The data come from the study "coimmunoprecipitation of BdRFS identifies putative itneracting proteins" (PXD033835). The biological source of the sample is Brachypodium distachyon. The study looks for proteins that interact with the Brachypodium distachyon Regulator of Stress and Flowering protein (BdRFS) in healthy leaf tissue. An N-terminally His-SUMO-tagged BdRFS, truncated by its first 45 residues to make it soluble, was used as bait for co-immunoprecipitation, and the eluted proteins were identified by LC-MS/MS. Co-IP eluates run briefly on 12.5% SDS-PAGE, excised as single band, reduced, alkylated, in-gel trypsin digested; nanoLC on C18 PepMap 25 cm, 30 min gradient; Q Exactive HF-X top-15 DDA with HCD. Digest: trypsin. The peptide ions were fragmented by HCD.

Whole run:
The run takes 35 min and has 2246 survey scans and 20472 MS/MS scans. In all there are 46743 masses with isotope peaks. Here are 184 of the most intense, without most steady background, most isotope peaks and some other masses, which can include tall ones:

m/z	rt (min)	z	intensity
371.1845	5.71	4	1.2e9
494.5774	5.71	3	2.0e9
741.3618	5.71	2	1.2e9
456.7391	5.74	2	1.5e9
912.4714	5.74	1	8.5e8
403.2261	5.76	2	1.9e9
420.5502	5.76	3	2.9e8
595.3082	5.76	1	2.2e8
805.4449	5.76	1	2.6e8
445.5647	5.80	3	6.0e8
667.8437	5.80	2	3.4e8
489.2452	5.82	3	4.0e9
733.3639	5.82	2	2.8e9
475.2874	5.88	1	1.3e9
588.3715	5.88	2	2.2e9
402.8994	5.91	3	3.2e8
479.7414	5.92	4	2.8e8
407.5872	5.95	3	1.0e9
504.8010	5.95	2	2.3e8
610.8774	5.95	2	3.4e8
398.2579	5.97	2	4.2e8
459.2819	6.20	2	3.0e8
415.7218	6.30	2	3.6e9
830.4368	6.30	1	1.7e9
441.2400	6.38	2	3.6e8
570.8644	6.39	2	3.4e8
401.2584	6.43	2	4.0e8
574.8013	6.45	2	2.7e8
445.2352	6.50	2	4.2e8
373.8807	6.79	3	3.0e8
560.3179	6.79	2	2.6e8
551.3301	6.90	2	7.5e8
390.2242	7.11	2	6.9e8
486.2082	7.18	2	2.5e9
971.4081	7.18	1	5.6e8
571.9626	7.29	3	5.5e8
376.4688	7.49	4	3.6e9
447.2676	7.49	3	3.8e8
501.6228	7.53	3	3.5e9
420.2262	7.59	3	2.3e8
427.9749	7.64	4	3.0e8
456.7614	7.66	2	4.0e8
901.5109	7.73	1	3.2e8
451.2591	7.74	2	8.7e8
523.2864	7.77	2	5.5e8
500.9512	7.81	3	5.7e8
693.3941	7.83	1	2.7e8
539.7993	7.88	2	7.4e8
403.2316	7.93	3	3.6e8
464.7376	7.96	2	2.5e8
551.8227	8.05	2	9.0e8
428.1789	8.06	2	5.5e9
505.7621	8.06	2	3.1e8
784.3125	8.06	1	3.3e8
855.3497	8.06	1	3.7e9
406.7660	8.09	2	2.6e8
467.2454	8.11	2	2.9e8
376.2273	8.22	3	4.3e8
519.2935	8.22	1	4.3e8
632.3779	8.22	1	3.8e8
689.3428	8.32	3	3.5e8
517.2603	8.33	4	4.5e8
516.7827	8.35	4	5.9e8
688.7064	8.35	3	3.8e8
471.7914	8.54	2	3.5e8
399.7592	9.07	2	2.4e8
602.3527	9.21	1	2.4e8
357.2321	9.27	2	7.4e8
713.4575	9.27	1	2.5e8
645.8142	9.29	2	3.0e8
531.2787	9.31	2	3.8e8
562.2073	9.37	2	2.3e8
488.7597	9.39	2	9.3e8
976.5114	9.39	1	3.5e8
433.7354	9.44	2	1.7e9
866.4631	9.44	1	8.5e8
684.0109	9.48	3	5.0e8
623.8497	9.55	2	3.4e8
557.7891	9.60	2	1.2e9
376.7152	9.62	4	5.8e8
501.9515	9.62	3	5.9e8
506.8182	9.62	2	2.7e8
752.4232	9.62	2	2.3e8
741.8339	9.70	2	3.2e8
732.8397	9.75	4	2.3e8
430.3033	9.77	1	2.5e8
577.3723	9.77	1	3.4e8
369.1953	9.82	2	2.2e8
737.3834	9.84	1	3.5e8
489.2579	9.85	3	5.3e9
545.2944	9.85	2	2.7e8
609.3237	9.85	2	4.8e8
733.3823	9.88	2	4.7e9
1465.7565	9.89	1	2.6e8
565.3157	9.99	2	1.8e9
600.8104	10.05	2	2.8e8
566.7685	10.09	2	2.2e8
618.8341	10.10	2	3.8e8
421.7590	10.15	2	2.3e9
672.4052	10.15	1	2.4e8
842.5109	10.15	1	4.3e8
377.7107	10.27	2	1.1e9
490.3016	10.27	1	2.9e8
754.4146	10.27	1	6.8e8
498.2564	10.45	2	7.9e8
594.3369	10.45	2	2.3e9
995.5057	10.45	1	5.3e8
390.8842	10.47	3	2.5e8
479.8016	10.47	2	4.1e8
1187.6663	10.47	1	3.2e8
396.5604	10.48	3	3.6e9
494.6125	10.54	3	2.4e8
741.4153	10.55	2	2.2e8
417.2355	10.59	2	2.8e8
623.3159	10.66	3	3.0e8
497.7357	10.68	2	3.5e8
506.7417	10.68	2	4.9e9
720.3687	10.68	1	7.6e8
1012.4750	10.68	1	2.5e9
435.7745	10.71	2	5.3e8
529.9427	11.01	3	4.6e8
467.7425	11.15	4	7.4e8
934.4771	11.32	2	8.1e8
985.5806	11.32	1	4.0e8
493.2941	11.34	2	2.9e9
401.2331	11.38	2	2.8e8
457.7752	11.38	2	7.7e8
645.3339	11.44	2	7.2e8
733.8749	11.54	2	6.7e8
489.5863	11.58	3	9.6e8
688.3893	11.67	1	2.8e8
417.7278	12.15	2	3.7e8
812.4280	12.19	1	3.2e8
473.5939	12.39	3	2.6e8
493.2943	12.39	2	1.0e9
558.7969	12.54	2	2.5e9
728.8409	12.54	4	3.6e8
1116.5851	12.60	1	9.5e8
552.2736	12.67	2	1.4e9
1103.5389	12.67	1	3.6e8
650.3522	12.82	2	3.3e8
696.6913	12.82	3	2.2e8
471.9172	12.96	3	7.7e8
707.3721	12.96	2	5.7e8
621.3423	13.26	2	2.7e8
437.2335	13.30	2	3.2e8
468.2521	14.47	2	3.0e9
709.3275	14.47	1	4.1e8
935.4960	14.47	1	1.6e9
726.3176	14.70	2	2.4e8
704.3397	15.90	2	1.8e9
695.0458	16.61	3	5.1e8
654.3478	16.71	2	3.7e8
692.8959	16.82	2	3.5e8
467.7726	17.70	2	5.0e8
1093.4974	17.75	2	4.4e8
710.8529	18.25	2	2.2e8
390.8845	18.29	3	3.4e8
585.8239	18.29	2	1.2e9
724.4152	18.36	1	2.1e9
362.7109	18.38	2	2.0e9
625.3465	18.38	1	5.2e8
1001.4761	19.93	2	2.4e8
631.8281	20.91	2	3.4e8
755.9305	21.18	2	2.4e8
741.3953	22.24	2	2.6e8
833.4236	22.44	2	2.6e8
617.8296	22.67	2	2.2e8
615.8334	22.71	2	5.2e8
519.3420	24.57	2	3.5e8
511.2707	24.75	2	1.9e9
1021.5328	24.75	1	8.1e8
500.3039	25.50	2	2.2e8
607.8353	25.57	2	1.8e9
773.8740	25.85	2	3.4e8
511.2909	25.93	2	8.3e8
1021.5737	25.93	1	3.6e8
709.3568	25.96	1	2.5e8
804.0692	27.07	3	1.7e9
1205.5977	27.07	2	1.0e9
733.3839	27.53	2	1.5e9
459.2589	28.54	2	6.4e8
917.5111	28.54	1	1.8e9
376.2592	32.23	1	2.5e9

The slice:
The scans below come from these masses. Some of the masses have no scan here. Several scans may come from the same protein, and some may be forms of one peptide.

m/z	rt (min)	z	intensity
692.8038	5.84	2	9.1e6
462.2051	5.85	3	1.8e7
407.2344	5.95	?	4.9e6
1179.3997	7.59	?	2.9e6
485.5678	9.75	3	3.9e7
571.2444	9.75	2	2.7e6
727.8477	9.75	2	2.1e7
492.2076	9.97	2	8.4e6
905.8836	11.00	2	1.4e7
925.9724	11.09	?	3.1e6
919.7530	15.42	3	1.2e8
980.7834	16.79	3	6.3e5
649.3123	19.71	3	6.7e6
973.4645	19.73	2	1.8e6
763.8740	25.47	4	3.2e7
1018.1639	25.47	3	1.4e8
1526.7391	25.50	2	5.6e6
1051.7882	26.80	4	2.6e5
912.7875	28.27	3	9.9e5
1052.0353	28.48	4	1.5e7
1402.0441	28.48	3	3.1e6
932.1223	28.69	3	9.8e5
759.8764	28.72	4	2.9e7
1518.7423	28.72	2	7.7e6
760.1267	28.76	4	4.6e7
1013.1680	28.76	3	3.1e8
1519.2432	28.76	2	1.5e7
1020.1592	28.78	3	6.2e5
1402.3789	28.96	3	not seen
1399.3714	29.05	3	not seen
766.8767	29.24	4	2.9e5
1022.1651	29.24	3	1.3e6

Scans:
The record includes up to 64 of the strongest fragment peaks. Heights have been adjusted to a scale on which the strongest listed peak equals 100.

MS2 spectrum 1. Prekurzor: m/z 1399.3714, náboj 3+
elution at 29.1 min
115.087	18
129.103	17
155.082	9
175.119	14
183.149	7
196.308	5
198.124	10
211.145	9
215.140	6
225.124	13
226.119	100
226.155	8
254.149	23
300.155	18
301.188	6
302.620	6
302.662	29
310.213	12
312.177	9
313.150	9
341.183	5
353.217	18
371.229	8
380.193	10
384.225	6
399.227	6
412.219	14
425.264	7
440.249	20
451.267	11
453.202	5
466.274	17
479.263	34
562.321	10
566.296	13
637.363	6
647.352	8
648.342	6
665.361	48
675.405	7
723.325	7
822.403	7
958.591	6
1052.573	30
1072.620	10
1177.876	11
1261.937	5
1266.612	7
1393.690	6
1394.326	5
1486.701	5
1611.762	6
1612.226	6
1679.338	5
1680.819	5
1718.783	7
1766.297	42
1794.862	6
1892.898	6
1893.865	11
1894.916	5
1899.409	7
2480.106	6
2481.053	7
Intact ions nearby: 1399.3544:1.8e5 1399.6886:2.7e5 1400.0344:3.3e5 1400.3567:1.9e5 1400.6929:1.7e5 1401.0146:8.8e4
Ions assigned:
175.119	y1
312.177	y2
425.264	y3
562.321	y4
675.405	y5
958.591	y8
1072.620	y9
1794.862	y14
1679.338	y29(2+)
1899.409	y33(2+)
300.155	b3
399.227	b4
225.124	b2-H2O
215.140	a2
371.229	a4
1393.690	p-NH3(3+)
Plausible peptides:
#1 ELGVPIVMHDYLTGGFTANTTLAHYC[+47.9847]RDNGLLLHIHR, probability 0.30
#2 other, probability 0.70
Protein: Ribulose bisphosphate carboxylase large chain (rbcL, B3TN59), if the peptide is right

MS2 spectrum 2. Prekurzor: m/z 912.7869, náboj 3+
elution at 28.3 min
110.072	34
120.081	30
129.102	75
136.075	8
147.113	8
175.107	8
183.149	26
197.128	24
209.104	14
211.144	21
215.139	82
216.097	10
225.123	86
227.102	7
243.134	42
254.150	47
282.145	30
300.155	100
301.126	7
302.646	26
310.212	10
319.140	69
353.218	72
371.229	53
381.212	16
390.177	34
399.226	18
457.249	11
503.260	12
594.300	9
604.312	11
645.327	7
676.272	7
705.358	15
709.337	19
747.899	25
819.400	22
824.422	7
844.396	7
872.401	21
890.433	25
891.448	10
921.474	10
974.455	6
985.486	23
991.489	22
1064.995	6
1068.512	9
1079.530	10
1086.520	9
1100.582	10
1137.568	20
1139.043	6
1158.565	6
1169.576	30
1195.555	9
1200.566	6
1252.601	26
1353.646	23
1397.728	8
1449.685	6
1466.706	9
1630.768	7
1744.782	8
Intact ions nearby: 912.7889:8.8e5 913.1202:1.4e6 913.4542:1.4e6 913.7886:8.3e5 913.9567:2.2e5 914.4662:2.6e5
Ions assigned:
319.140	y2
390.177	y3
503.260	y4
604.312	y5
705.358	y6
819.400	y7
890.433	y8
991.489	y9
1195.555	y11
1252.601	y12
1353.646	y13
1466.706	y14
1169.576	y21(2+)
243.134	b2
300.155	b3
399.226	b4
974.455	y9-NH3
1449.685	y14-NH3
1137.568	y21-CH4SO(2+)
225.123	b2-H2O
282.145	b3-H2O
381.212	b4-H2O
215.139	a2
371.229	a4
891.448	p-CH4SO(3+)
183.149	int(PI-CO)
197.128	int(VP)
209.104	int(AH)
211.144	int(PI)
216.097	int(NT)
254.150	int(GVP)
310.212	int(VPI)
457.249	int(PIVM[+15.9949])
709.337	int(PIVM[+15.9949]HD)
110.072	immonium H
120.081	immonium F
136.075	immonium Y
Plausible peptides:
#1 ELGVPIVM[+15.9949]HDYLTGGFTANTTLAHY, probability 0.98
Protein: Ribulose bisphosphate carboxylase large chain (rbcL, B3TN59)

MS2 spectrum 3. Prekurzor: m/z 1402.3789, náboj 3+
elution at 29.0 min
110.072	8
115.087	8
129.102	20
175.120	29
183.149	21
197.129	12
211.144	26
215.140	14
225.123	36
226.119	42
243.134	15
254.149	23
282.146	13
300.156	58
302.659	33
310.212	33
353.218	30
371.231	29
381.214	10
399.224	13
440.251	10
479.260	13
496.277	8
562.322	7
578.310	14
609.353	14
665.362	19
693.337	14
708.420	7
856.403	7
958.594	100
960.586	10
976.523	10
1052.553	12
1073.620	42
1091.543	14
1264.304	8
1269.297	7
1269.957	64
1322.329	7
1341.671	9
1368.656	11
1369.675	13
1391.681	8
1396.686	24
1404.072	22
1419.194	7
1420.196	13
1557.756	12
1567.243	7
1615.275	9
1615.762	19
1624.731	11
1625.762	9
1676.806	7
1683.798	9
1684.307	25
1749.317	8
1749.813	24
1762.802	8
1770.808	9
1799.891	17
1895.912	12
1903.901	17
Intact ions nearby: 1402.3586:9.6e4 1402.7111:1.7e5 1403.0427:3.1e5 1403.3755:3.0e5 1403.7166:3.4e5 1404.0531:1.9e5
Against scan 2, this peptide measures about 1468.78 Da heavier. Shared peaks include that scan's b2, b3 and b4.
Ions assigned:
175.120	y1
562.322	y4
958.594	y8
1615.275	y28(2+)
1683.798	y29(2+)
1749.317	y30(2+)
243.134	b2
300.156	b3
399.224	b4
496.277	b5
609.353	b6
708.420	b7
976.523	b9
1091.543	b10
1567.243	b28(2+)
225.123	b2-H2O
282.146	b3-H2O
381.214	b4-H2O
1615.762	b29-NH3(2+)
215.140	a2
371.231	a4
1396.686	p-NH3(3+)
254.149	int(GVP)
310.212	int(VPI)
578.310	int(PIVMH)
693.337	int(PIVMHD)
110.072	immonium H
1684.307	y29(2+)+i
1749.813	y30(2+)+i
Plausible peptides:
#1 ELGVPIVMHDYLTGGFTANTTLAHYC[+57.0215]RDNGLLLHIHR, probability 0.90
Protein: Ribulose bisphosphate carboxylase large chain (rbcL, B3TN59)

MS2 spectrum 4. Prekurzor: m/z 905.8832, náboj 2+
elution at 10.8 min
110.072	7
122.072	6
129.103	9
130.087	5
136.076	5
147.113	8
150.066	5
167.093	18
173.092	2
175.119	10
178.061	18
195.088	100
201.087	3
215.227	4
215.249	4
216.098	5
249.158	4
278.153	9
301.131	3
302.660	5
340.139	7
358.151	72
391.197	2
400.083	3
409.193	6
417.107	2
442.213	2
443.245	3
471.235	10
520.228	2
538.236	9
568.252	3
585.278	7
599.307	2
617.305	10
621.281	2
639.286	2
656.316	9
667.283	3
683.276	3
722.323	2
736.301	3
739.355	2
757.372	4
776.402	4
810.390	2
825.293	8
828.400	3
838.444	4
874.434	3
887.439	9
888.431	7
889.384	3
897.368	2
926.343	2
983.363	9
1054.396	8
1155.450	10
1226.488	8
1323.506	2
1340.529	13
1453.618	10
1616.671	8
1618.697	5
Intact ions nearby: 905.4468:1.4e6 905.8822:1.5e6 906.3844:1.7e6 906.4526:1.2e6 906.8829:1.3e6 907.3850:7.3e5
Ions assigned:
147.113	y1
278.153	y2
683.276	y5
926.343	y7
983.363	y8
1054.396	y9
1155.450	y10
1226.488	y11
1340.529	y12
1453.618	y13
1616.671	y14
195.088	b2
358.151	b3
471.235	b4
585.278	b5
656.316	b6
828.400	b8
129.103	y1-H2O
130.087	y1-NH3
825.293	y6-H2O
1323.506	y12-NH3
340.139	b3-H2O
568.252	b5-NH3
639.286	b6-NH3
739.355	b7-H2O
810.390	b8-H2O
167.093	a2
897.368	p-NH3(2+)
173.092	int(AT)
301.131	int(HY)
391.197	int(YLN)
110.072	immonium H
136.076	immonium Y
Plausible peptides:
#1 GHYLNATAGT[-18.0106]C[+57.0215]EEM[+15.9949]MK, probability 0.30
#2 GHYLNATAGTC[+57.0215]E[-18.0106]EM[+15.9949]MK, probability 0.30
#3 GHYLNATAGTC[+57.0215]EE[-18.0106]M[+15.9949]MK, probability 0.30
The site of the modification is ambiguous.
Protein: Ribulose bisphosphate carboxylase large chain (rbcL, B3TN59)

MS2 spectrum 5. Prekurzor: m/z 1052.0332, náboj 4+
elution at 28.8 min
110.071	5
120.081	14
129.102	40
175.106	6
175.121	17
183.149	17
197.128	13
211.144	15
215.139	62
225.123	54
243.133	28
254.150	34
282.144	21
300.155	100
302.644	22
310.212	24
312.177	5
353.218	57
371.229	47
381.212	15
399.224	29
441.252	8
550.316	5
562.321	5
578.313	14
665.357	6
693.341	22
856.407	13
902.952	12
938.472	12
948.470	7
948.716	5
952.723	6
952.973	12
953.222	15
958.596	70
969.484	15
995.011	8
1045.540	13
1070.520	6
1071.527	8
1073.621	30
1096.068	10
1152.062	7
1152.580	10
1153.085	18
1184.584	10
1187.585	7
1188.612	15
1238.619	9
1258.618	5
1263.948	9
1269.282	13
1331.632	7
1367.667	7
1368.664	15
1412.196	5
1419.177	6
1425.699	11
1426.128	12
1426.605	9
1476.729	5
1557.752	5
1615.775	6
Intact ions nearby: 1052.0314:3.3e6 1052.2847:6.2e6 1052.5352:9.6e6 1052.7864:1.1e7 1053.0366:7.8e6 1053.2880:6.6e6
Same neutral mass as scan 3, in a different charge state and at about the same time. Shared peaks include that scan's b2, b3, b4, y1, y4 and y8.
Ions assigned:
175.121	y1
312.177	y2
562.321	y4
958.596	y8
1152.580	y19(2+)
1238.619	y21(2+)
243.133	b2
300.155	b3
399.224	b4
225.123	b2-H2O
282.144	b3-H2O
381.212	b4-H2O
215.139	a2
371.229	a4
183.149	int(PI-CO)
197.128	int(VP)
211.144	int(PI)
254.150	int(GVP)
310.212	int(VPI)
441.252	int(PIVM)
578.313	int(PIVMH)
693.341	int(PIVMHD)
110.071	immonium H
120.081	immonium F
1153.085	y19(2+)+i
Plausible peptides:
#1 ELGVPIVMHDYLTGGFTANTTLAHYC[+57.0215]RDNGLLLHIHR, probability 0.90
Protein: Ribulose bisphosphate carboxylase large chain (rbcL, B3TN59)

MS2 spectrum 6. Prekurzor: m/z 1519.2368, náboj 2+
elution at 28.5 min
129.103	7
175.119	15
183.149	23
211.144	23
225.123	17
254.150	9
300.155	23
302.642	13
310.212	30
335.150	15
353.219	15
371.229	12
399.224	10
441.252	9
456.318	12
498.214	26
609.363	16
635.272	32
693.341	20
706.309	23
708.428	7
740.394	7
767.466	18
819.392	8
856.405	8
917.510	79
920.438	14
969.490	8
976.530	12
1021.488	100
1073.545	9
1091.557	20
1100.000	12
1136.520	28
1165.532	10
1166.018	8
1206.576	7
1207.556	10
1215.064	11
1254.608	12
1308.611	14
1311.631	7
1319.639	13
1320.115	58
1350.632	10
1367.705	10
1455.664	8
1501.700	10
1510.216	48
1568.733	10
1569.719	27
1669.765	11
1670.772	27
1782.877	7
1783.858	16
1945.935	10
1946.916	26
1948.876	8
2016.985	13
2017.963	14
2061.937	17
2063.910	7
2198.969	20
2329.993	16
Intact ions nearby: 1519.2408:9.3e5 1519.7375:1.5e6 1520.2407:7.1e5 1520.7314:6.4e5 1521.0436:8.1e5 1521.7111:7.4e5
Compared with scan 5, this peptide measures about 1167.64 Da lighter. The peaks in common include scan 5's b3, b4 and y1.
Ions assigned:
175.119	y1
335.150	y2
498.214	y3
635.272	y4
706.309	y5
819.392	y6
920.438	y7
1021.488	y8
1136.520	y9
1207.556	y10
1308.611	y11
1455.664	y12
1569.719	y14
1670.772	y15
1783.858	y16
1946.916	y17
2061.937	y18
2198.969	y19
1100.000	y19(2+)
1165.532	y20(2+)
1215.064	y21(2+)
1320.115	y23(2+)
300.155	b3
399.224	b4
609.363	b6
708.428	b7
976.530	b9
1091.557	b10
1254.608	b11
1367.705	b12
2016.985	b19
1311.631	y23-NH3(2+)
225.123	b2-H2O
1073.545	b10-H2O
371.229	a4
1510.216	p-H2O(2+)
183.149	int(PI-CO)
211.144	int(PI)
254.150	int(GVP)
310.212	int(VPI)
441.252	int(PIVM)
693.341	int(PIVMHD)
Plausible peptides:
#1 ELGVPIVMHDYLTGGFTAN[+0.9840]TTLAHYC[+57.0215]R, probability 0.99
Protein: Ribulose bisphosphate carboxylase large chain (rbcL, B3TN59)

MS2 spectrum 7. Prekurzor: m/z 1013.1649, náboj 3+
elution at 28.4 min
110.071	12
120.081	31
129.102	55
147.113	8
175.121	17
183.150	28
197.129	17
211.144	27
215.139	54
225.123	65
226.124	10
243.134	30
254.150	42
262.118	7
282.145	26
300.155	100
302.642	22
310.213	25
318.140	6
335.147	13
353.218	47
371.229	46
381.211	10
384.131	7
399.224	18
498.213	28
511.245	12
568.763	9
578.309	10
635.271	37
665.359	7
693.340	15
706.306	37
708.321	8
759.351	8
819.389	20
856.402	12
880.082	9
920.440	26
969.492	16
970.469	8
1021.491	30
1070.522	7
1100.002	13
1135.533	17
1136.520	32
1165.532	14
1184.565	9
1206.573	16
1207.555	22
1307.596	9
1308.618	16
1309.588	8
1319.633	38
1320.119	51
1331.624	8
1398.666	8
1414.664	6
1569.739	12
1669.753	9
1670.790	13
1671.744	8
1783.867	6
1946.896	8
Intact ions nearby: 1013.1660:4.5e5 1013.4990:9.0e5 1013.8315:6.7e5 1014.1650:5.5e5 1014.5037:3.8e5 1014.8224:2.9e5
The same neutral mass as scan 6, at another charge and at about the same time. Recurring here: that scan's y11, y14, y15, y16, y17, y19(2+), y20(2+) and y23(2+).
Ions assigned:
175.121	y1
335.147	y2
498.213	y3
635.271	y4
318.140	y4(2+)
706.306	y5
819.389	y6
920.440	y7
1021.491	y8
511.245	y8(2+)
1136.520	y9
568.763	y9(2+)
1207.555	y10
1308.618	y11
1569.739	y14
1670.790	y15
1783.867	y16
1946.896	y17
1100.002	y19(2+)
1165.532	y20(2+)
1320.119	y23(2+)
243.134	b2
300.155	b3
399.224	b4
225.123	b2-H2O
282.145	b3-H2O
381.211	b4-H2O
215.139	a2
371.229	a4
183.150	int(PI-CO)
197.129	int(VP)
211.144	int(PI)
254.150	int(GVP)
262.118	int(GGF)
310.213	int(VPI)
384.131	int(MHD)
578.309	int(PIVMH)
693.340	int(PIVMHD)
110.071	immonium H
120.081	immonium F
Plausible peptides:
#1 ELGVPIVMHDYLTGGFTAN[+0.9840]TTLAHYC[+57.0215]R, probability 0.98
Protein: Ribulose bisphosphate carboxylase large chain (rbcL, B3TN59)

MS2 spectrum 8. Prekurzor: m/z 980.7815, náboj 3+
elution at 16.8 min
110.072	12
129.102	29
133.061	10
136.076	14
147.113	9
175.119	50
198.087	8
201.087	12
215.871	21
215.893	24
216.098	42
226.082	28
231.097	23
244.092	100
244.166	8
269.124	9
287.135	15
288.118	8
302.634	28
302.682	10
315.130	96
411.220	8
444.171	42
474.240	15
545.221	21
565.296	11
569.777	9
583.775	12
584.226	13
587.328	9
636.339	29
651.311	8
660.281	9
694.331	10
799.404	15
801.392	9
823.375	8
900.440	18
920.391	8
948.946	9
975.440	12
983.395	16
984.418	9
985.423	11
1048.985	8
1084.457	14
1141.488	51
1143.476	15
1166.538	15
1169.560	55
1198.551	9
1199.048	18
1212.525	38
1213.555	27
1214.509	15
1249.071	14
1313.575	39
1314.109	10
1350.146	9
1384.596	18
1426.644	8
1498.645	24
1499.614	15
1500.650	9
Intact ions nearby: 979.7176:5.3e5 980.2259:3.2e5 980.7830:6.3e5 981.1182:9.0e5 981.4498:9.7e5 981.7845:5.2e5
Ions assigned:
175.119	y1
565.296	y4
694.331	y5
823.375	y6
983.395	y7
1084.457	y8
1141.488	y9
1212.525	y10
1313.575	y11
1384.596	y12
1498.645	y13
1048.985	y18(2+)
1198.551	y21(2+)
1249.071	y22(2+)
244.092	b2
315.130	b3
444.171	b4
545.221	b5
1166.538	b11
583.775	b11(2+)
900.440	b17(2+)
226.082	b2-H2O
584.226	b6-H2O
216.098	a2
287.135	a3
201.087	int(AE)
231.097	int(ET)
288.118	int(ETG)
110.072	immonium H
136.076	immonium Y
1199.048	y21(2+)+i
Plausible peptides:
#1 [+27.9949]-SQAETGEIKGHYLNATAGTC[+57.0215]EEMMKR, probability 0.85
#2 S[+27.9949]QAETGEIKGHYLNATAGTC[+57.0215]EEMMKR, probability 0.05
The site of the modification is ambiguous.
Protein: Ribulose bisphosphate carboxylase large chain (rbcL, B3TN59)

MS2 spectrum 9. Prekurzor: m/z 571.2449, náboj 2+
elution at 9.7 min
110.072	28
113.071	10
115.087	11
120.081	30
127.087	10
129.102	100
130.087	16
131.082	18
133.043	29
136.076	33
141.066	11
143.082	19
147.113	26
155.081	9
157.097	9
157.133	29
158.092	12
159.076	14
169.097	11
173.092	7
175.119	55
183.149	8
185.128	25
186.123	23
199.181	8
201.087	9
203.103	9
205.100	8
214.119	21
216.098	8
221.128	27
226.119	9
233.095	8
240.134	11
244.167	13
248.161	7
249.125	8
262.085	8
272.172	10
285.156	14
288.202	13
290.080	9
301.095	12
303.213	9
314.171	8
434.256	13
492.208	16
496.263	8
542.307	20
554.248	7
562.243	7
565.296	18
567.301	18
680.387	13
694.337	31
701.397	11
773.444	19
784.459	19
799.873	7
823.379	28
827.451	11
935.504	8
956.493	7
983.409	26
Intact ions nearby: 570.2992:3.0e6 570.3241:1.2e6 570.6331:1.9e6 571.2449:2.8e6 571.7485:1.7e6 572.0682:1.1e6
Relative to scan 8, the neutral mass is about 1798.85 Da lighter. The peaks in common include that scan's y1, y4, y5, y6 and y7.
Ions assigned:
175.119	y1
303.213	y2
434.256	y3
565.296	y4
694.337	y5
823.379	y6
983.409	y7
492.208	y7(2+)
159.076	b2
158.092	y1-NH3
141.066	b2-H2O
301.095	b3-H2O
131.082	a2
562.243	p-H2O(2+)
133.043	immonium C(cam)
Plausible peptides:
#1 GTC[+57.0215]EEMMKR, probability 0.99
Protein: Ribulose bisphosphate carboxylase large chain (rbcL, B3TN59)

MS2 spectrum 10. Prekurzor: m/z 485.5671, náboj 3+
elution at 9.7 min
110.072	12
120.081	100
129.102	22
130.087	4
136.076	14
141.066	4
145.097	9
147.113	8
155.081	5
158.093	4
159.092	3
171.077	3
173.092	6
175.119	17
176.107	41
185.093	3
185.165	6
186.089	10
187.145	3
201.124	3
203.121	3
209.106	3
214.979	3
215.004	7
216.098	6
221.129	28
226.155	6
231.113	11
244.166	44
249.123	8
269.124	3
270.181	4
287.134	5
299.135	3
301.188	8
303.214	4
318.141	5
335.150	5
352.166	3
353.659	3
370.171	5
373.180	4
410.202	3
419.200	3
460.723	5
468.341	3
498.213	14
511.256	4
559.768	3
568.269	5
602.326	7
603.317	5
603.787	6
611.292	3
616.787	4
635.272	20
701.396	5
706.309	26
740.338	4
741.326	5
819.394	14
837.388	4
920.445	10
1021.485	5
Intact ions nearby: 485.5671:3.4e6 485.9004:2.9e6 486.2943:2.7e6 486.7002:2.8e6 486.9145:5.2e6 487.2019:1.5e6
Relative to scan 6, the neutral mass is about 1582.78 Da lighter. Recurring here: scan 6's y1, y2, y3, y4, y5, y6, y7 and y8.
Ions assigned:
175.119	y1
335.150	y2
498.213	y3
635.272	y4
318.141	y4(2+)
706.309	y5
353.659	y5(2+)
819.394	y6
410.202	y6(2+)
920.445	y7
460.723	y7(2+)
1021.485	y8
568.269	y9(2+)
603.787	y10(2+)
249.123	b2
158.093	y1-NH3
231.113	b2-H2O
221.129	a2
145.097	int(TA-CO)
155.081	int(TA-H2O)
173.092	int(TA)
186.089	int(AN)
209.106	int(AH)
216.098	int(NT)
269.124	int(TAN-H2O)
287.134	int(TAN)
110.072	immonium H
120.081	immonium F
136.076	immonium Y
Plausible peptides:
#1 FTANTTLAHYC[+57.0215]R, probability 0.99
Protein: Ribulose bisphosphate carboxylase large chain (rbcL, B3TN59)

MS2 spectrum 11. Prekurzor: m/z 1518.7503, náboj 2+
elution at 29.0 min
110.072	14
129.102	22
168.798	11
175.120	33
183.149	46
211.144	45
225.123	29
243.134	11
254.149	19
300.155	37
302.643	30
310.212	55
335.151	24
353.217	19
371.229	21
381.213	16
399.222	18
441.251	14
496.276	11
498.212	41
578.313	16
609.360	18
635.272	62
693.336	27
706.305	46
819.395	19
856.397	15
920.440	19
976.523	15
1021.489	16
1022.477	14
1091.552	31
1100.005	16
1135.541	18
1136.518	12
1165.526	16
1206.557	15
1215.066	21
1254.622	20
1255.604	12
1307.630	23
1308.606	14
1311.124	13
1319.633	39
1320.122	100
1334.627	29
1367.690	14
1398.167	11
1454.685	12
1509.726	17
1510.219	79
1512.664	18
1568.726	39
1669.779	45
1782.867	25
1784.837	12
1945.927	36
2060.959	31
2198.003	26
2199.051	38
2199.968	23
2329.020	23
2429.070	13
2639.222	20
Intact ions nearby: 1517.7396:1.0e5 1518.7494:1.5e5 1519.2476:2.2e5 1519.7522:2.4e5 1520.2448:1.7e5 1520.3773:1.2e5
Against scan 6, the neutral mass is about 0.97 Da lighter. Recurring here: scan 6's y1, y2, y3, y4, y5, y6, y7 and y8. Shifted by that mass: scan 6's y9 to 1135.541, y10 to 1206.557, y11 to 1307.630, y12 to 1454.685, y14 to 1568.726.
Ions assigned:
175.120	y1
335.151	y2
498.212	y3
635.272	y4
706.305	y5
819.395	y6
920.440	y7
1021.489	y8
1135.541	y9
1206.557	y10
1307.630	y11
1454.685	y12
1568.726	y14
1669.779	y15
1782.867	y16
1945.927	y17
2060.959	y18
2198.003	y19
2329.020	y20
1319.633	y23(2+)
243.134	b2
300.155	b3
399.222	b4
496.276	b5
609.360	b6
976.523	b9
1091.552	b10
1254.622	b11
1367.690	b12
1022.477	y18-NH3(2+)
1311.124	y23-NH3(2+)
225.123	b2-H2O
381.213	b4-H2O
371.229	a4
1509.726	p-H2O(2+)
1510.219	p-NH3(2+)
183.149	int(PI-CO)
211.144	int(PI)
254.149	int(GVP)
310.212	int(VPI)
441.251	int(PIVM)
578.313	int(PIVMH)
693.336	int(PIVMHD)
110.072	immonium H
Plausible peptides:
#1 ELGVPIVMHDYLTGGFTANTTLAHYC[+57.0215]R, probability 0.99
Protein: Ribulose bisphosphate carboxylase large chain (rbcL, B3TN59)

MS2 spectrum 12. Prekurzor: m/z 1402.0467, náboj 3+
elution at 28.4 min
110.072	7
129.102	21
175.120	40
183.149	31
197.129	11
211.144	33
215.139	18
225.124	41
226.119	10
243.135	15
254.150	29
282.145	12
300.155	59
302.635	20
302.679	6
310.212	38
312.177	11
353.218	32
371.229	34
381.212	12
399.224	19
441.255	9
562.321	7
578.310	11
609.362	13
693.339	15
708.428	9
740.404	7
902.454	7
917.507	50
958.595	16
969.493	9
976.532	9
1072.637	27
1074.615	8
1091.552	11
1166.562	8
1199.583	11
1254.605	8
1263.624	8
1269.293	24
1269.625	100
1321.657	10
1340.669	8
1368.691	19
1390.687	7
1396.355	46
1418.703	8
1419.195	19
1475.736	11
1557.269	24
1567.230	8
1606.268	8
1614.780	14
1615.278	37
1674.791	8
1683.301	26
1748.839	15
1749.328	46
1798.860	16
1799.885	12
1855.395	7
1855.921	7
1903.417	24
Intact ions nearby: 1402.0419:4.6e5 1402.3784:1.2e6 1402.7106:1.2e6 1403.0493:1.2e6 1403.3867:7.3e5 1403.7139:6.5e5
Ions assigned: none made
Plausible peptides: no reliable match

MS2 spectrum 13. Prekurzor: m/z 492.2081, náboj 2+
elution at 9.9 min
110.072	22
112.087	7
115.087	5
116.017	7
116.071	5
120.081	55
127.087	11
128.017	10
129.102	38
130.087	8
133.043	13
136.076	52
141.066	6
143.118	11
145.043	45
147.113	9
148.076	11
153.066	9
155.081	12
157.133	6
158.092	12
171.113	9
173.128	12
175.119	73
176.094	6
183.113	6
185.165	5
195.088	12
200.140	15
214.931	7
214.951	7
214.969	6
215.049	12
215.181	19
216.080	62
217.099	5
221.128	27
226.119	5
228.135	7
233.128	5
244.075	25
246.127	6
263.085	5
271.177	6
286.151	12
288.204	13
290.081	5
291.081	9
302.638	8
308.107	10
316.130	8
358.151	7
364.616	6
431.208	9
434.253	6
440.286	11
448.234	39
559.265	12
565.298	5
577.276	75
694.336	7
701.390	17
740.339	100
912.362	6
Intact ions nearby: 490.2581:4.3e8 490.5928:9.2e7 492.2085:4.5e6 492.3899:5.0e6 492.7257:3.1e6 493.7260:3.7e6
Compared with scan 9, the neutral mass is about 158.07 Da lighter. The peaks in common include that scan's y1, y3, y4 and y5.
Ions assigned:
175.119	y1
434.253	y3
565.298	y4
694.336	y5
290.081	b2
158.092	y1-NH3
133.043	a1
112.087	immonium R-NH3
Plausible peptides:
#1 C[+57.0215]EEMMKR, probability 0.60
#2 other, probability 0.40
Protein: Ribulose bisphosphate carboxylase large chain (rbcL, B3TN59), if the peptide is right

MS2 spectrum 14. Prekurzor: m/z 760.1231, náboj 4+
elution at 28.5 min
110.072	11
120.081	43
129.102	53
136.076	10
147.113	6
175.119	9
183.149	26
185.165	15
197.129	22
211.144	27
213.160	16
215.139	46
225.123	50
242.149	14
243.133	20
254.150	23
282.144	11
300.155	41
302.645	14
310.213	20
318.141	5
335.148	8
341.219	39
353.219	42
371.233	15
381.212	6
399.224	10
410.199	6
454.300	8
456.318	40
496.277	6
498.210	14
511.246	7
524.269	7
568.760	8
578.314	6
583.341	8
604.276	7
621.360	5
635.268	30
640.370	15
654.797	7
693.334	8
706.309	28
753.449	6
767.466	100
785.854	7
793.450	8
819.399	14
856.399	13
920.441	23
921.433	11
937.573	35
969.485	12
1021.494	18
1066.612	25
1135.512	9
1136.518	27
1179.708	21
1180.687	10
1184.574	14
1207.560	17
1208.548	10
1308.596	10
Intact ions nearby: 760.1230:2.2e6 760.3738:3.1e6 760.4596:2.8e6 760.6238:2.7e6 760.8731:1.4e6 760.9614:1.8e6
Same neutral mass as scan 6, at another charge and at about the same time. The peaks in common include that scan's y4, y5, y6, y7, y8, y9, y10 and y11.
Ions assigned:
175.119	y1
335.148	y2
498.210	y3
635.268	y4
318.141	y4(2+)
706.309	y5
819.399	y6
410.199	y6(2+)
920.441	y7
1021.494	y8
511.246	y8(2+)
1136.518	y9
568.760	y9(2+)
1207.560	y10
604.276	y10(2+)
1308.596	y11
654.797	y11(2+)
243.133	b2
300.155	b3
399.224	b4
496.277	b5
225.123	b2-H2O
282.144	b3-H2O
381.212	b4-H2O
215.139	a2
183.149	int(PI-CO)
185.165	int(IV-CO)
197.129	int(VP)
211.144	int(PI)
213.160	int(IV)
254.150	int(GVP)
310.213	int(VPI)
578.314	int(PIVMH)
693.334	int(PIVMHD)
110.072	immonium H
120.081	immonium F
136.076	immonium Y
Plausible peptides:
#1 ELGVPIVMHDYLTGGFTAN[+0.9840]TTLAHYC[+57.0215]R, probability 0.99
Protein: Ribulose bisphosphate carboxylase large chain (rbcL, B3TN59)

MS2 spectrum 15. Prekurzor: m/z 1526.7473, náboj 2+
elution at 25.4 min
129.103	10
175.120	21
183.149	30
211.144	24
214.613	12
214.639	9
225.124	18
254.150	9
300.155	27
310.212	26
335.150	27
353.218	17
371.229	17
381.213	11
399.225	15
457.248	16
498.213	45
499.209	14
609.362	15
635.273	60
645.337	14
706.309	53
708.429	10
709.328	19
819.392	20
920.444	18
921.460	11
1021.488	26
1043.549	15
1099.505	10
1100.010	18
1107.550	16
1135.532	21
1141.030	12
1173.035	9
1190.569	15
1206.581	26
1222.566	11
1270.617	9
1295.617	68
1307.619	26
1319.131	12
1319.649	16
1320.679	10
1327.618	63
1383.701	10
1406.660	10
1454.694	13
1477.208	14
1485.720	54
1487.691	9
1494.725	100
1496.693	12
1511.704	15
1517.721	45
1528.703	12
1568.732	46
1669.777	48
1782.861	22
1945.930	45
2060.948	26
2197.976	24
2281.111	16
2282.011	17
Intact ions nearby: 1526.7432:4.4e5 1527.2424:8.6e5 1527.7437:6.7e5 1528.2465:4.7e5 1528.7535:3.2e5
Against scan 11, this peptide measures about 15.99 Da heavier. The peaks in common include that scan's y10, y11, y12, y14, y15, y16, y17 and y18. Shifted by that mass, divided by the ion's charge: that scan's b10 to 1107.550, b11 to 1270.617, b12 to 1383.701, y23(2+) to 1327.618.
Ions assigned:
175.120	y1
335.150	y2
498.213	y3
635.273	y4
706.309	y5
819.392	y6
920.444	y7
1021.488	y8
1135.532	y9
1206.581	y10
1307.619	y11
1454.694	y12
1511.704	y13
1568.732	y14
1669.777	y15
1782.861	y16
1945.930	y17
2060.948	y18
1099.505	y19(2+)
1173.035	y20(2+)
1222.566	y21(2+)
1327.618	y23(2+)
300.155	b3
399.225	b4
609.362	b6
708.429	b7
1107.550	b10
1270.617	b11
1383.701	b12
1141.030	y20-CH4SO(2+)
1190.569	y21-CH4SO(2+)
1319.131	y23-NH3(2+)
225.124	b2-H2O
381.213	b4-H2O
1043.549	b10-CH4SO
371.229	a4
1517.721	p-H2O(2+)
183.149	int(PI-CO)
211.144	int(PI)
254.150	int(GVP)
310.212	int(VPI)
457.248	int(PIVM[+15.9949])
1100.010	y19(2+)+i
Plausible peptides:
#1 ELGVPIVM[+15.9949]HDYLTGGFTANTTLAHYC[+57.0215]R, probability 0.99
Protein: Ribulose bisphosphate carboxylase large chain (rbcL, B3TN59)

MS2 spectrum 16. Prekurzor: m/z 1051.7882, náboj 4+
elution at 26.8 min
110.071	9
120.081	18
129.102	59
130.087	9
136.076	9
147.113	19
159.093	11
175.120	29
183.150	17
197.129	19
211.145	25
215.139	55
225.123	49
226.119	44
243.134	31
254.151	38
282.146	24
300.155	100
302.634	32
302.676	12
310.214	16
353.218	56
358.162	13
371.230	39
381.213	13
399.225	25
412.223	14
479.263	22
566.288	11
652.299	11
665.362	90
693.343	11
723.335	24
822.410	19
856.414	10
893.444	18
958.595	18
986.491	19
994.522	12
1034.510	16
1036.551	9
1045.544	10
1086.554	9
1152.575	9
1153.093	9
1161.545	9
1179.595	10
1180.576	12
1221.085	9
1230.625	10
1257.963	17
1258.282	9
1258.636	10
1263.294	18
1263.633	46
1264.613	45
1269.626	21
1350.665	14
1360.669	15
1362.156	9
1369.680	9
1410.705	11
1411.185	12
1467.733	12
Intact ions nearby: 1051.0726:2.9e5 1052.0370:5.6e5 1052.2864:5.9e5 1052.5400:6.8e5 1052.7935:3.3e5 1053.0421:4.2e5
Ions assigned:
175.120	y1
958.595	y8
994.522	y16(2+)
1179.595	y20(2+)
1360.669	y24(2+)
1411.185	y25(2+)
1467.733	y26(2+)
243.134	b2
300.155	b3
399.225	b4
1269.626	b24(2+)
893.444	y14-H2O(2+)
1036.551	y17-NH3(2+)
1086.554	y18-H2O(2+)
225.123	b2-H2O
282.146	b3-H2O
381.213	b4-H2O
215.139	a2
371.230	a4
254.151	int(GVP)
310.214	int(VPI)
110.071	immonium H
120.081	immonium F
136.076	immonium Y
Plausible peptides:
#1 ELGVPIVM[+15.9949]HDYLTGGFTAN[-17.0265]TTLAHYC[+57.0215]RDNGLLLHIHR, probability 0.30
#2 ELGVPIVM[+15.9949]HDYLTGGFTANTTLAHYC[+57.0215]RDN[-17.0265]GLLLHIHR, probability 0.05
#3 other, probability 0.65
The site of the modification is ambiguous.
Protein: Ribulose bisphosphate carboxylase large chain (rbcL, B3TN59), if the peptide is right

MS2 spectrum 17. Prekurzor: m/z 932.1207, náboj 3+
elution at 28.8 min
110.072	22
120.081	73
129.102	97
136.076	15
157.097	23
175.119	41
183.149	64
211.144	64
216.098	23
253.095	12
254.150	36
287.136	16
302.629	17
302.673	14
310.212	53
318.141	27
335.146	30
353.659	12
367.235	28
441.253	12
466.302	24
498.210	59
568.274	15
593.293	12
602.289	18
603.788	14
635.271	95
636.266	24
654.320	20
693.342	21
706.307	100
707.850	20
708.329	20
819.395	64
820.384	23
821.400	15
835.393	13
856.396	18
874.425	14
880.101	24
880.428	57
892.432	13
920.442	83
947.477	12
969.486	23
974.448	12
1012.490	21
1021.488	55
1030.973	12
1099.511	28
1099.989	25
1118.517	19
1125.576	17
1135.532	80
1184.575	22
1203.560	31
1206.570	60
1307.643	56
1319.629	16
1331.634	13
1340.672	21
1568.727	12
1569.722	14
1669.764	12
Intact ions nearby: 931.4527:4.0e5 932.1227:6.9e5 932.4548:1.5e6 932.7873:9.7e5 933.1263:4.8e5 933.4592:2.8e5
Compared with scan 11, the neutral mass is about 242.15 Da lighter. The two peak together, so the shorter may have broken off the longer in the ion source. The peaks in common include that scan's y6, y7, y8, y9, y10, y14, y15 and y23(2+). Moved by the same mass: scan 11's b11 to 1012.490 (b9 here).
Ions assigned:
175.119	y1
335.146	y2
498.210	y3
635.271	y4
318.141	y4(2+)
706.307	y5
353.659	y5(2+)
819.395	y6
920.442	y7
1021.488	y8
1135.532	y9
568.274	y9(2+)
1206.570	y10
603.788	y10(2+)
654.320	y11(2+)
1568.727	y14
1669.764	y15
835.393	y15(2+)
1030.973	y18(2+)
1099.511	y19(2+)
1319.629	y23(2+)
157.097	b2
254.150	b3
367.235	b4
466.302	b5
1012.490	b9
1125.576	b10
1340.672	b13
1118.517	y9-NH3
821.400	b16-H2O(2+)
129.102	a2
183.149	int(PI-CO)
211.144	int(PI)
216.098	int(NT)
253.095	int(HD)
287.136	int(TAN)
310.212	int(VPI)
441.253	int(PIVM)
693.342	int(PIVMHD)
110.072	immonium H
120.081	immonium F
136.076	immonium Y
1569.722	y14+i
Plausible peptides:
#1 GVPIVMHDYLTGGFTANTTLAHYC[+57.0215]R, probability 0.99
Protein: Ribulose bisphosphate carboxylase large chain (rbcL, B3TN59)

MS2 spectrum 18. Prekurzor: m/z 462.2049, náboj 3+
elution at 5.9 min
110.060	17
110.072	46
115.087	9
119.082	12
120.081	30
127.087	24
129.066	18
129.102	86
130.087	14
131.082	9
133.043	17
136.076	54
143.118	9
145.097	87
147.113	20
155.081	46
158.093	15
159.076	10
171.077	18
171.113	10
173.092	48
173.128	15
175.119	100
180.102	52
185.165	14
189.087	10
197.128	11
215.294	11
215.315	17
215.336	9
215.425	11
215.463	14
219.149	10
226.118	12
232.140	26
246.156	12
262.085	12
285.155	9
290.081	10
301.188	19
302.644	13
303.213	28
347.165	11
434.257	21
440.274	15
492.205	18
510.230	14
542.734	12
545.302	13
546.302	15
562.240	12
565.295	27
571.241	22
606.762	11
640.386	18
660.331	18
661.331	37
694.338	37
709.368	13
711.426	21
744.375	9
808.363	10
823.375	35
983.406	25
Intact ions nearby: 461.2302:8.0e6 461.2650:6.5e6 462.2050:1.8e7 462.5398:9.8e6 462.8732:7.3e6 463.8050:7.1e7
Against scan 9, this peptide measures about 243.12 Da heavier. Recurring here: that scan's y1, y2, y3, y4, y5, y6, y7 and y7(2+).
Ions assigned:
175.119	y1
303.213	y2
434.257	y3
565.295	y4
694.338	y5
823.375	y6
983.406	y7
492.205	y7(2+)
542.734	y8(2+)
571.241	y9(2+)
606.762	y10(2+)
173.092	b2
562.240	b6
158.093	y1-NH3
155.081	b2-H2O
226.118	b3-H2O
145.097	a2
133.043	immonium C(cam)
Plausible peptides:
#1 ATAGTC[+57.0215]EEMMKR, probability 0.99
Protein: Ribulose bisphosphate carboxylase large chain (rbcL, B3TN59)

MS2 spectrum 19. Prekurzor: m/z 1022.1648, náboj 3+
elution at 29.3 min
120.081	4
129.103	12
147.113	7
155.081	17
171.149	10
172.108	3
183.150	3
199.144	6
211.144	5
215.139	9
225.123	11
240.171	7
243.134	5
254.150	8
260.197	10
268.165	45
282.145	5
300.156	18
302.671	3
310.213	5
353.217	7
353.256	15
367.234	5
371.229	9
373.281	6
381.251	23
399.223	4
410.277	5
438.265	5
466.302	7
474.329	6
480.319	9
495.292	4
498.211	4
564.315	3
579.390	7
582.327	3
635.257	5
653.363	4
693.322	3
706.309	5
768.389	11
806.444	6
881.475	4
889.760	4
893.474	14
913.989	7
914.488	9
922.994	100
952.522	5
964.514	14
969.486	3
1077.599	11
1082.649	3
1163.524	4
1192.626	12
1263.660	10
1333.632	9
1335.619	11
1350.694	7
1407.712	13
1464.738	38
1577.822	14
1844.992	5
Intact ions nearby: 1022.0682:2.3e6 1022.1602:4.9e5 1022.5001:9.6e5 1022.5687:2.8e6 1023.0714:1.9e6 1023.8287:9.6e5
Ions assigned:
498.211	y3
706.309	y5
1163.524	y9
1335.619	y11
1333.632	y23(2+)
243.134	b2
300.156	b3
399.223	b4
225.123	b2-H2O
282.145	b3-H2O
215.139	a2
371.229	a4
120.081	immonium F
Plausible peptides:
#1 ELGVPIVMHDYLTGGFTANT[+27.9949]TLAHYC[+57.0215]R, probability 0.20
#2 ELGVPIVMHDYLTGGFTANTT[+27.9949]LAHYC[+57.0215]R, probability 0.20
#3 other, probability 0.60
The site of the modification is ambiguous.
Protein: Ribulose bisphosphate carboxylase large chain (rbcL, B3TN59), if the peptide is right

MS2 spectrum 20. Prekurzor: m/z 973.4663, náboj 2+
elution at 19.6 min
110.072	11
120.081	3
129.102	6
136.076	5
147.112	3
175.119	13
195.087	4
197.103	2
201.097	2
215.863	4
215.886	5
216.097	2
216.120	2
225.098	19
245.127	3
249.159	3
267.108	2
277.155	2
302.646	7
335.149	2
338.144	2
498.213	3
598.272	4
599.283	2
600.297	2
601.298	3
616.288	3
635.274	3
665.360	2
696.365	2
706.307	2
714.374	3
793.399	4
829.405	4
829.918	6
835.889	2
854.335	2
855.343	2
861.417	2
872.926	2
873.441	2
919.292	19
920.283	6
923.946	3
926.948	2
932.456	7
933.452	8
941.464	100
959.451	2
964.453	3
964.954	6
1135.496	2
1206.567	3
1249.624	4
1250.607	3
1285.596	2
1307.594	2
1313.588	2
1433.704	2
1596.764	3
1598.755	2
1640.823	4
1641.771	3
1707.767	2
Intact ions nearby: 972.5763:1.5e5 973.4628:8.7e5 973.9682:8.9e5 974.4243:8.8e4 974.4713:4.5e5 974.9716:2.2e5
Relative to scan 10, this peptide measures about 491.24 Da heavier. The peaks in common include that scan's y1, y2, y3, y4 and y5.
Ions assigned:
175.119	y1
335.149	y2
498.213	y3
635.274	y4
706.307	y5
1206.567	y10
277.155	b2
249.159	a2
964.453	p-H2O(2+)
964.954	p-NH3(2+)
110.072	immonium H
120.081	immonium F
136.076	immonium Y
Plausible peptides:
#1 YLTGGFTANTTLAHYC[+57.0215]R, probability 0.95
Protein: Ribulose bisphosphate carboxylase large chain (rbcL, B3TN59)

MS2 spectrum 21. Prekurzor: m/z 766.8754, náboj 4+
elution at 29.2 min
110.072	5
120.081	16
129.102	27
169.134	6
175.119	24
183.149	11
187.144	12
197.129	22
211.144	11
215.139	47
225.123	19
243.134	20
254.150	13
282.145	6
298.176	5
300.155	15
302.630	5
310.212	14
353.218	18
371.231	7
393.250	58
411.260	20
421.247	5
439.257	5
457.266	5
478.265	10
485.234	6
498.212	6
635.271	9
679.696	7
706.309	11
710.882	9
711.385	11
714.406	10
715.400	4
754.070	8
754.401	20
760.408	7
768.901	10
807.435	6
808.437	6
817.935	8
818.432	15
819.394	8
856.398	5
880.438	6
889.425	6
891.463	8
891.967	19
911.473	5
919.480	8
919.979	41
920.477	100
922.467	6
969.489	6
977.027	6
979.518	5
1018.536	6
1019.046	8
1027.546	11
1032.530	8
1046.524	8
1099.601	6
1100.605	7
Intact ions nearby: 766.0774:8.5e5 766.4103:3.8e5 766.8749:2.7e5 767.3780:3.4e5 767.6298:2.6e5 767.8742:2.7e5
Ions assigned:
175.119	y1
498.212	y3
635.271	y4
706.309	y5
819.394	y6
889.425	y23(3+)
243.134	b2
300.155	b3
225.123	b2-H2O
282.145	b3-H2O
478.265	b5-H2O
215.139	a2
254.150	int(GVP)
310.212	int(VPI)
110.072	immonium H
120.081	immonium F
Plausible peptides:
#1 ELGVPIVMHDYLTGGFTANTT[+27.9949]LAHYC[+57.0215]R, probability 0.10
#2 ELGVPIVMHDYLTGGFTANT[+27.9949]TLAHYC[+57.0215]R, probability 0.10
#3 ELGVPIVMHDYLT[+27.9949]GGFTANTTLAHYC[+57.0215]R, probability 0.10
#4 ELGVPIVMHDYLTGGFT[+27.9949]ANTTLAHYC[+57.0215]R, probability 0.10
#5 other, probability 0.60
The site of the modification is ambiguous.
Protein: Ribulose bisphosphate carboxylase large chain (rbcL, B3TN59), if the peptide is right

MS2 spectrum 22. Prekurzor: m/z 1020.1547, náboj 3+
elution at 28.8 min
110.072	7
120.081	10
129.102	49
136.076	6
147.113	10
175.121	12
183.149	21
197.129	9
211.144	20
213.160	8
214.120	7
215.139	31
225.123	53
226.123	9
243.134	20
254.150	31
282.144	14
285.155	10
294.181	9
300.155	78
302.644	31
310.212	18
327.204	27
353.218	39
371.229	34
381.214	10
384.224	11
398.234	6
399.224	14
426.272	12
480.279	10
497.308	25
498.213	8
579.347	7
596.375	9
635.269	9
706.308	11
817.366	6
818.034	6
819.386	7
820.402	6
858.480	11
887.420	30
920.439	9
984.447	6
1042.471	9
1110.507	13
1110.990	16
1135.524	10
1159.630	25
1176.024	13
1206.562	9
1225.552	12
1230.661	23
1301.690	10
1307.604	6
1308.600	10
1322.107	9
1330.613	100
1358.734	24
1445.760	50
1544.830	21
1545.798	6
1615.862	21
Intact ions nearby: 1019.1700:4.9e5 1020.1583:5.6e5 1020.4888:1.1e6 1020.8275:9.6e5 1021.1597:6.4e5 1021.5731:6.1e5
Relative to scan 11, the neutral mass is about 21.96 Da heavier. The peaks in common include scan 11's y3, y4, y5, y6, y7, y9, y10 and y11. Moved by the same mass, divided by the ion's charge: scan 11's y23(2+) to 1330.613.
Ions assigned:
175.121	y1
498.213	y3
635.269	y4
706.308	y5
819.386	y6
920.439	y7
1135.524	y9
1206.562	y10
1307.604	y11
1110.507	y19(2+)
1176.024	y20(2+)
1225.552	y21(2+)
1330.613	y23(2+)
243.134	b2
300.155	b3
399.224	b4
1322.107	y23-NH3(2+)
225.123	b2-H2O
282.144	b3-H2O
381.214	b4-H2O
215.139	a2
371.229	a4
183.149	int(PI-CO)
197.129	int(VP)
211.144	int(PI)
213.160	int(IV)
254.150	int(GVP)
310.212	int(VPI)
110.072	immonium H
120.081	immonium F
136.076	immonium Y
1308.600	y11+i
Plausible peptides:
#1 ELGVPIVMHDYLTGGFTANTTLAHYC[+57.0215]R + a sodium ion in place of a proton (+21.982 Da) (site open), probability 0.90
Protein: Ribulose bisphosphate carboxylase large chain (rbcL, B3TN59)

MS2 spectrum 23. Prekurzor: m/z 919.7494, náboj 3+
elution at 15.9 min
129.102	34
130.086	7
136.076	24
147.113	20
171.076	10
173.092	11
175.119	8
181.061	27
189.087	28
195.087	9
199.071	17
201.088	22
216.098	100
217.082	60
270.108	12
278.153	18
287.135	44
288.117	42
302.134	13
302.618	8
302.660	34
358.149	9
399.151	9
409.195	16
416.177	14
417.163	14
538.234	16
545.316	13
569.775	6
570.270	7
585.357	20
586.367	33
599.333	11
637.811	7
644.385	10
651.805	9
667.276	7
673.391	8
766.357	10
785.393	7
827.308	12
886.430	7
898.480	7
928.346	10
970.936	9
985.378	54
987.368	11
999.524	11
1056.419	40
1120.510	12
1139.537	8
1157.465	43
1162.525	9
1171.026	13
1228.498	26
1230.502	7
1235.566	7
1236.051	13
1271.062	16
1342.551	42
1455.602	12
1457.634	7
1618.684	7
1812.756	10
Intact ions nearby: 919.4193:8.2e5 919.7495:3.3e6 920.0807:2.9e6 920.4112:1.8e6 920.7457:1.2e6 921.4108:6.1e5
Ions assigned:
147.113	y1
278.153	y2
409.195	y3
538.234	y4
667.276	y5
827.308	y6
928.346	y7
985.378	y8
1056.419	y9
1157.465	y10
1228.498	y11
1342.551	y12
1455.602	y13
1618.684	y14
1812.756	y16
970.936	y17(2+)
1120.510	y20(2+)
1171.026	y21(2+)
1235.566	y22(2+)
1271.062	y23(2+)
217.082	b2
288.117	b3
417.163	b4
1139.537	b11
570.270	b11(2+)
651.805	b12(2+)
129.102	y1-H2O
130.086	y1-NH3
1162.525	y21-NH3(2+)
199.071	b2-H2O
270.108	b3-H2O
399.151	b4-H2O
189.087	a2
173.092	int(AT)
195.087	int(GH)
201.088	int(Q[+0.9840]A)
287.135	int(NAT)
302.134	int(AET)
358.149	int(GHY)
136.076	immonium Y
Plausible peptides:
#1 SQ[+0.9840]AETGEIKGHYLNATAGTC[+57.0215]EEMMK, probability 0.50
#2 SQAETGEIKGHYLNATAGTC[+57.0215]EEMMK via the M+1 peak, probability 0.45
A deamidated peptide is hard to tell from a heavier isotope of the unmodified one.
Protein: Ribulose bisphosphate carboxylase large chain (rbcL, B3TN59)

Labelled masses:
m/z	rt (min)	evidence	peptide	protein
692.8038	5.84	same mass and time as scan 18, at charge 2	ATAGTC[+57.0215]EEMMKR	rbcL
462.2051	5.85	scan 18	ATAGTC[+57.0215]EEMMKR	rbcL
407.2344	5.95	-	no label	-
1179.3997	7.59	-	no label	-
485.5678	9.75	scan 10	FTANTTLAHYC[+57.0215]R	rbcL
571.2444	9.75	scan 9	GTC[+57.0215]EEMMKR	rbcL
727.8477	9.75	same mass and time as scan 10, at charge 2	FTANTTLAHYC[+57.0215]R	rbcL
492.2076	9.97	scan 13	C[+57.0215]EEMMKR (uncertain)	rbcL, if the peptide is right
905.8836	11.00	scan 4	GHYLNATAGT[-18.0106]C[+57.0215]EEM[+15.9949]MK (site uncertain)	rbcL
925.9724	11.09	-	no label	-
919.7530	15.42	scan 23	SQ[+0.9840]AETGEIKGHYLNATAGTC[+57.0215]EEMMK (uncertain)	rbcL
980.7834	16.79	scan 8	[+27.9949]-SQAETGEIKGHYLNATAGTC[+57.0215]EEMMKR (site uncertain)	rbcL
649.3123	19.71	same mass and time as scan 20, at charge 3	YLTGGFTANTTLAHYC[+57.0215]R	rbcL
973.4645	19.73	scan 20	YLTGGFTANTTLAHYC[+57.0215]R	rbcL
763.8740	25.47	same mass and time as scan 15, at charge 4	ELGVPIVM[+15.9949]HDYLTGGFTANTTLAHYC[+57.0215]R	rbcL
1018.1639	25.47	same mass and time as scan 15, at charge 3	ELGVPIVM[+15.9949]HDYLTGGFTANTTLAHYC[+57.0215]R	rbcL
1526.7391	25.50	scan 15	ELGVPIVM[+15.9949]HDYLTGGFTANTTLAHYC[+57.0215]R	rbcL
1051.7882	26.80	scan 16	ELGVPIVM[+15.9949]HDYLTGGFTAN[-17.0265]TTLAHYC[+57.0215]RDNGLLLHIHR (only a guess)	rbcL, if the peptide is right
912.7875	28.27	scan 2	ELGVPIVM[+15.9949]HDYLTGGFTANTTLAHY	rbcL
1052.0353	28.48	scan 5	ELGVPIVMHDYLTGGFTANTTLAHYC[+57.0215]RDNGLLLHIHR	rbcL
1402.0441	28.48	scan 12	no label	-
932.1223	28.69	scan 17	GVPIVMHDYLTGGFTANTTLAHYC[+57.0215]R	rbcL
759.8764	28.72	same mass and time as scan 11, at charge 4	ELGVPIVMHDYLTGGFTANTTLAHYC[+57.0215]R	rbcL
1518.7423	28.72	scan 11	ELGVPIVMHDYLTGGFTANTTLAHYC[+57.0215]R	rbcL
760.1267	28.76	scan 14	ELGVPIVMHDYLTGGFTAN[+0.9840]TTLAHYC[+57.0215]R	rbcL
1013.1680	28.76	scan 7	ELGVPIVMHDYLTGGFTAN[+0.9840]TTLAHYC[+57.0215]R	rbcL
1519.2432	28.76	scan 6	ELGVPIVMHDYLTGGFTAN[+0.9840]TTLAHYC[+57.0215]R	rbcL
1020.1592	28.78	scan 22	ELGVPIVMHDYLTGGFTANTTLAHYC[+57.0215]R, carrying a sodium ion in place of a proton (+21.982 Da) at an undetermined site	rbcL
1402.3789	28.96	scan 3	ELGVPIVMHDYLTGGFTANTTLAHYC[+57.0215]RDNGLLLHIHR	rbcL
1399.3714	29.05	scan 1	ELGVPIVMHDYLTGGFTANTTLAHYC[+47.9847]RDNGLLLHIHR (only a guess)	rbcL, if the peptide is right
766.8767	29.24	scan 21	ELGVPIVMHDYLTGGFTANTT[+27.9949]LAHYC[+57.0215]R (only a guess)	rbcL, if the peptide is right
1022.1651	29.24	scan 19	ELGVPIVMHDYLTGGFTANT[+27.9949]TLAHYC[+57.0215]R (only a guess)	rbcL, if the peptide is right

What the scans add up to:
- Scans 2, 3, 4, 5, 6, 7, 8, 9, 10, 11, 14, 15, 17, 18, 20, 22 and 23: 11 peptides of Ribulose bisphosphate carboxylase large chain (rbcL, B3TN59). These scans cover residues 228-253 and 259-295 of its 476 residues. Scans 1, 13, 16, 19 and 21 may belong here too.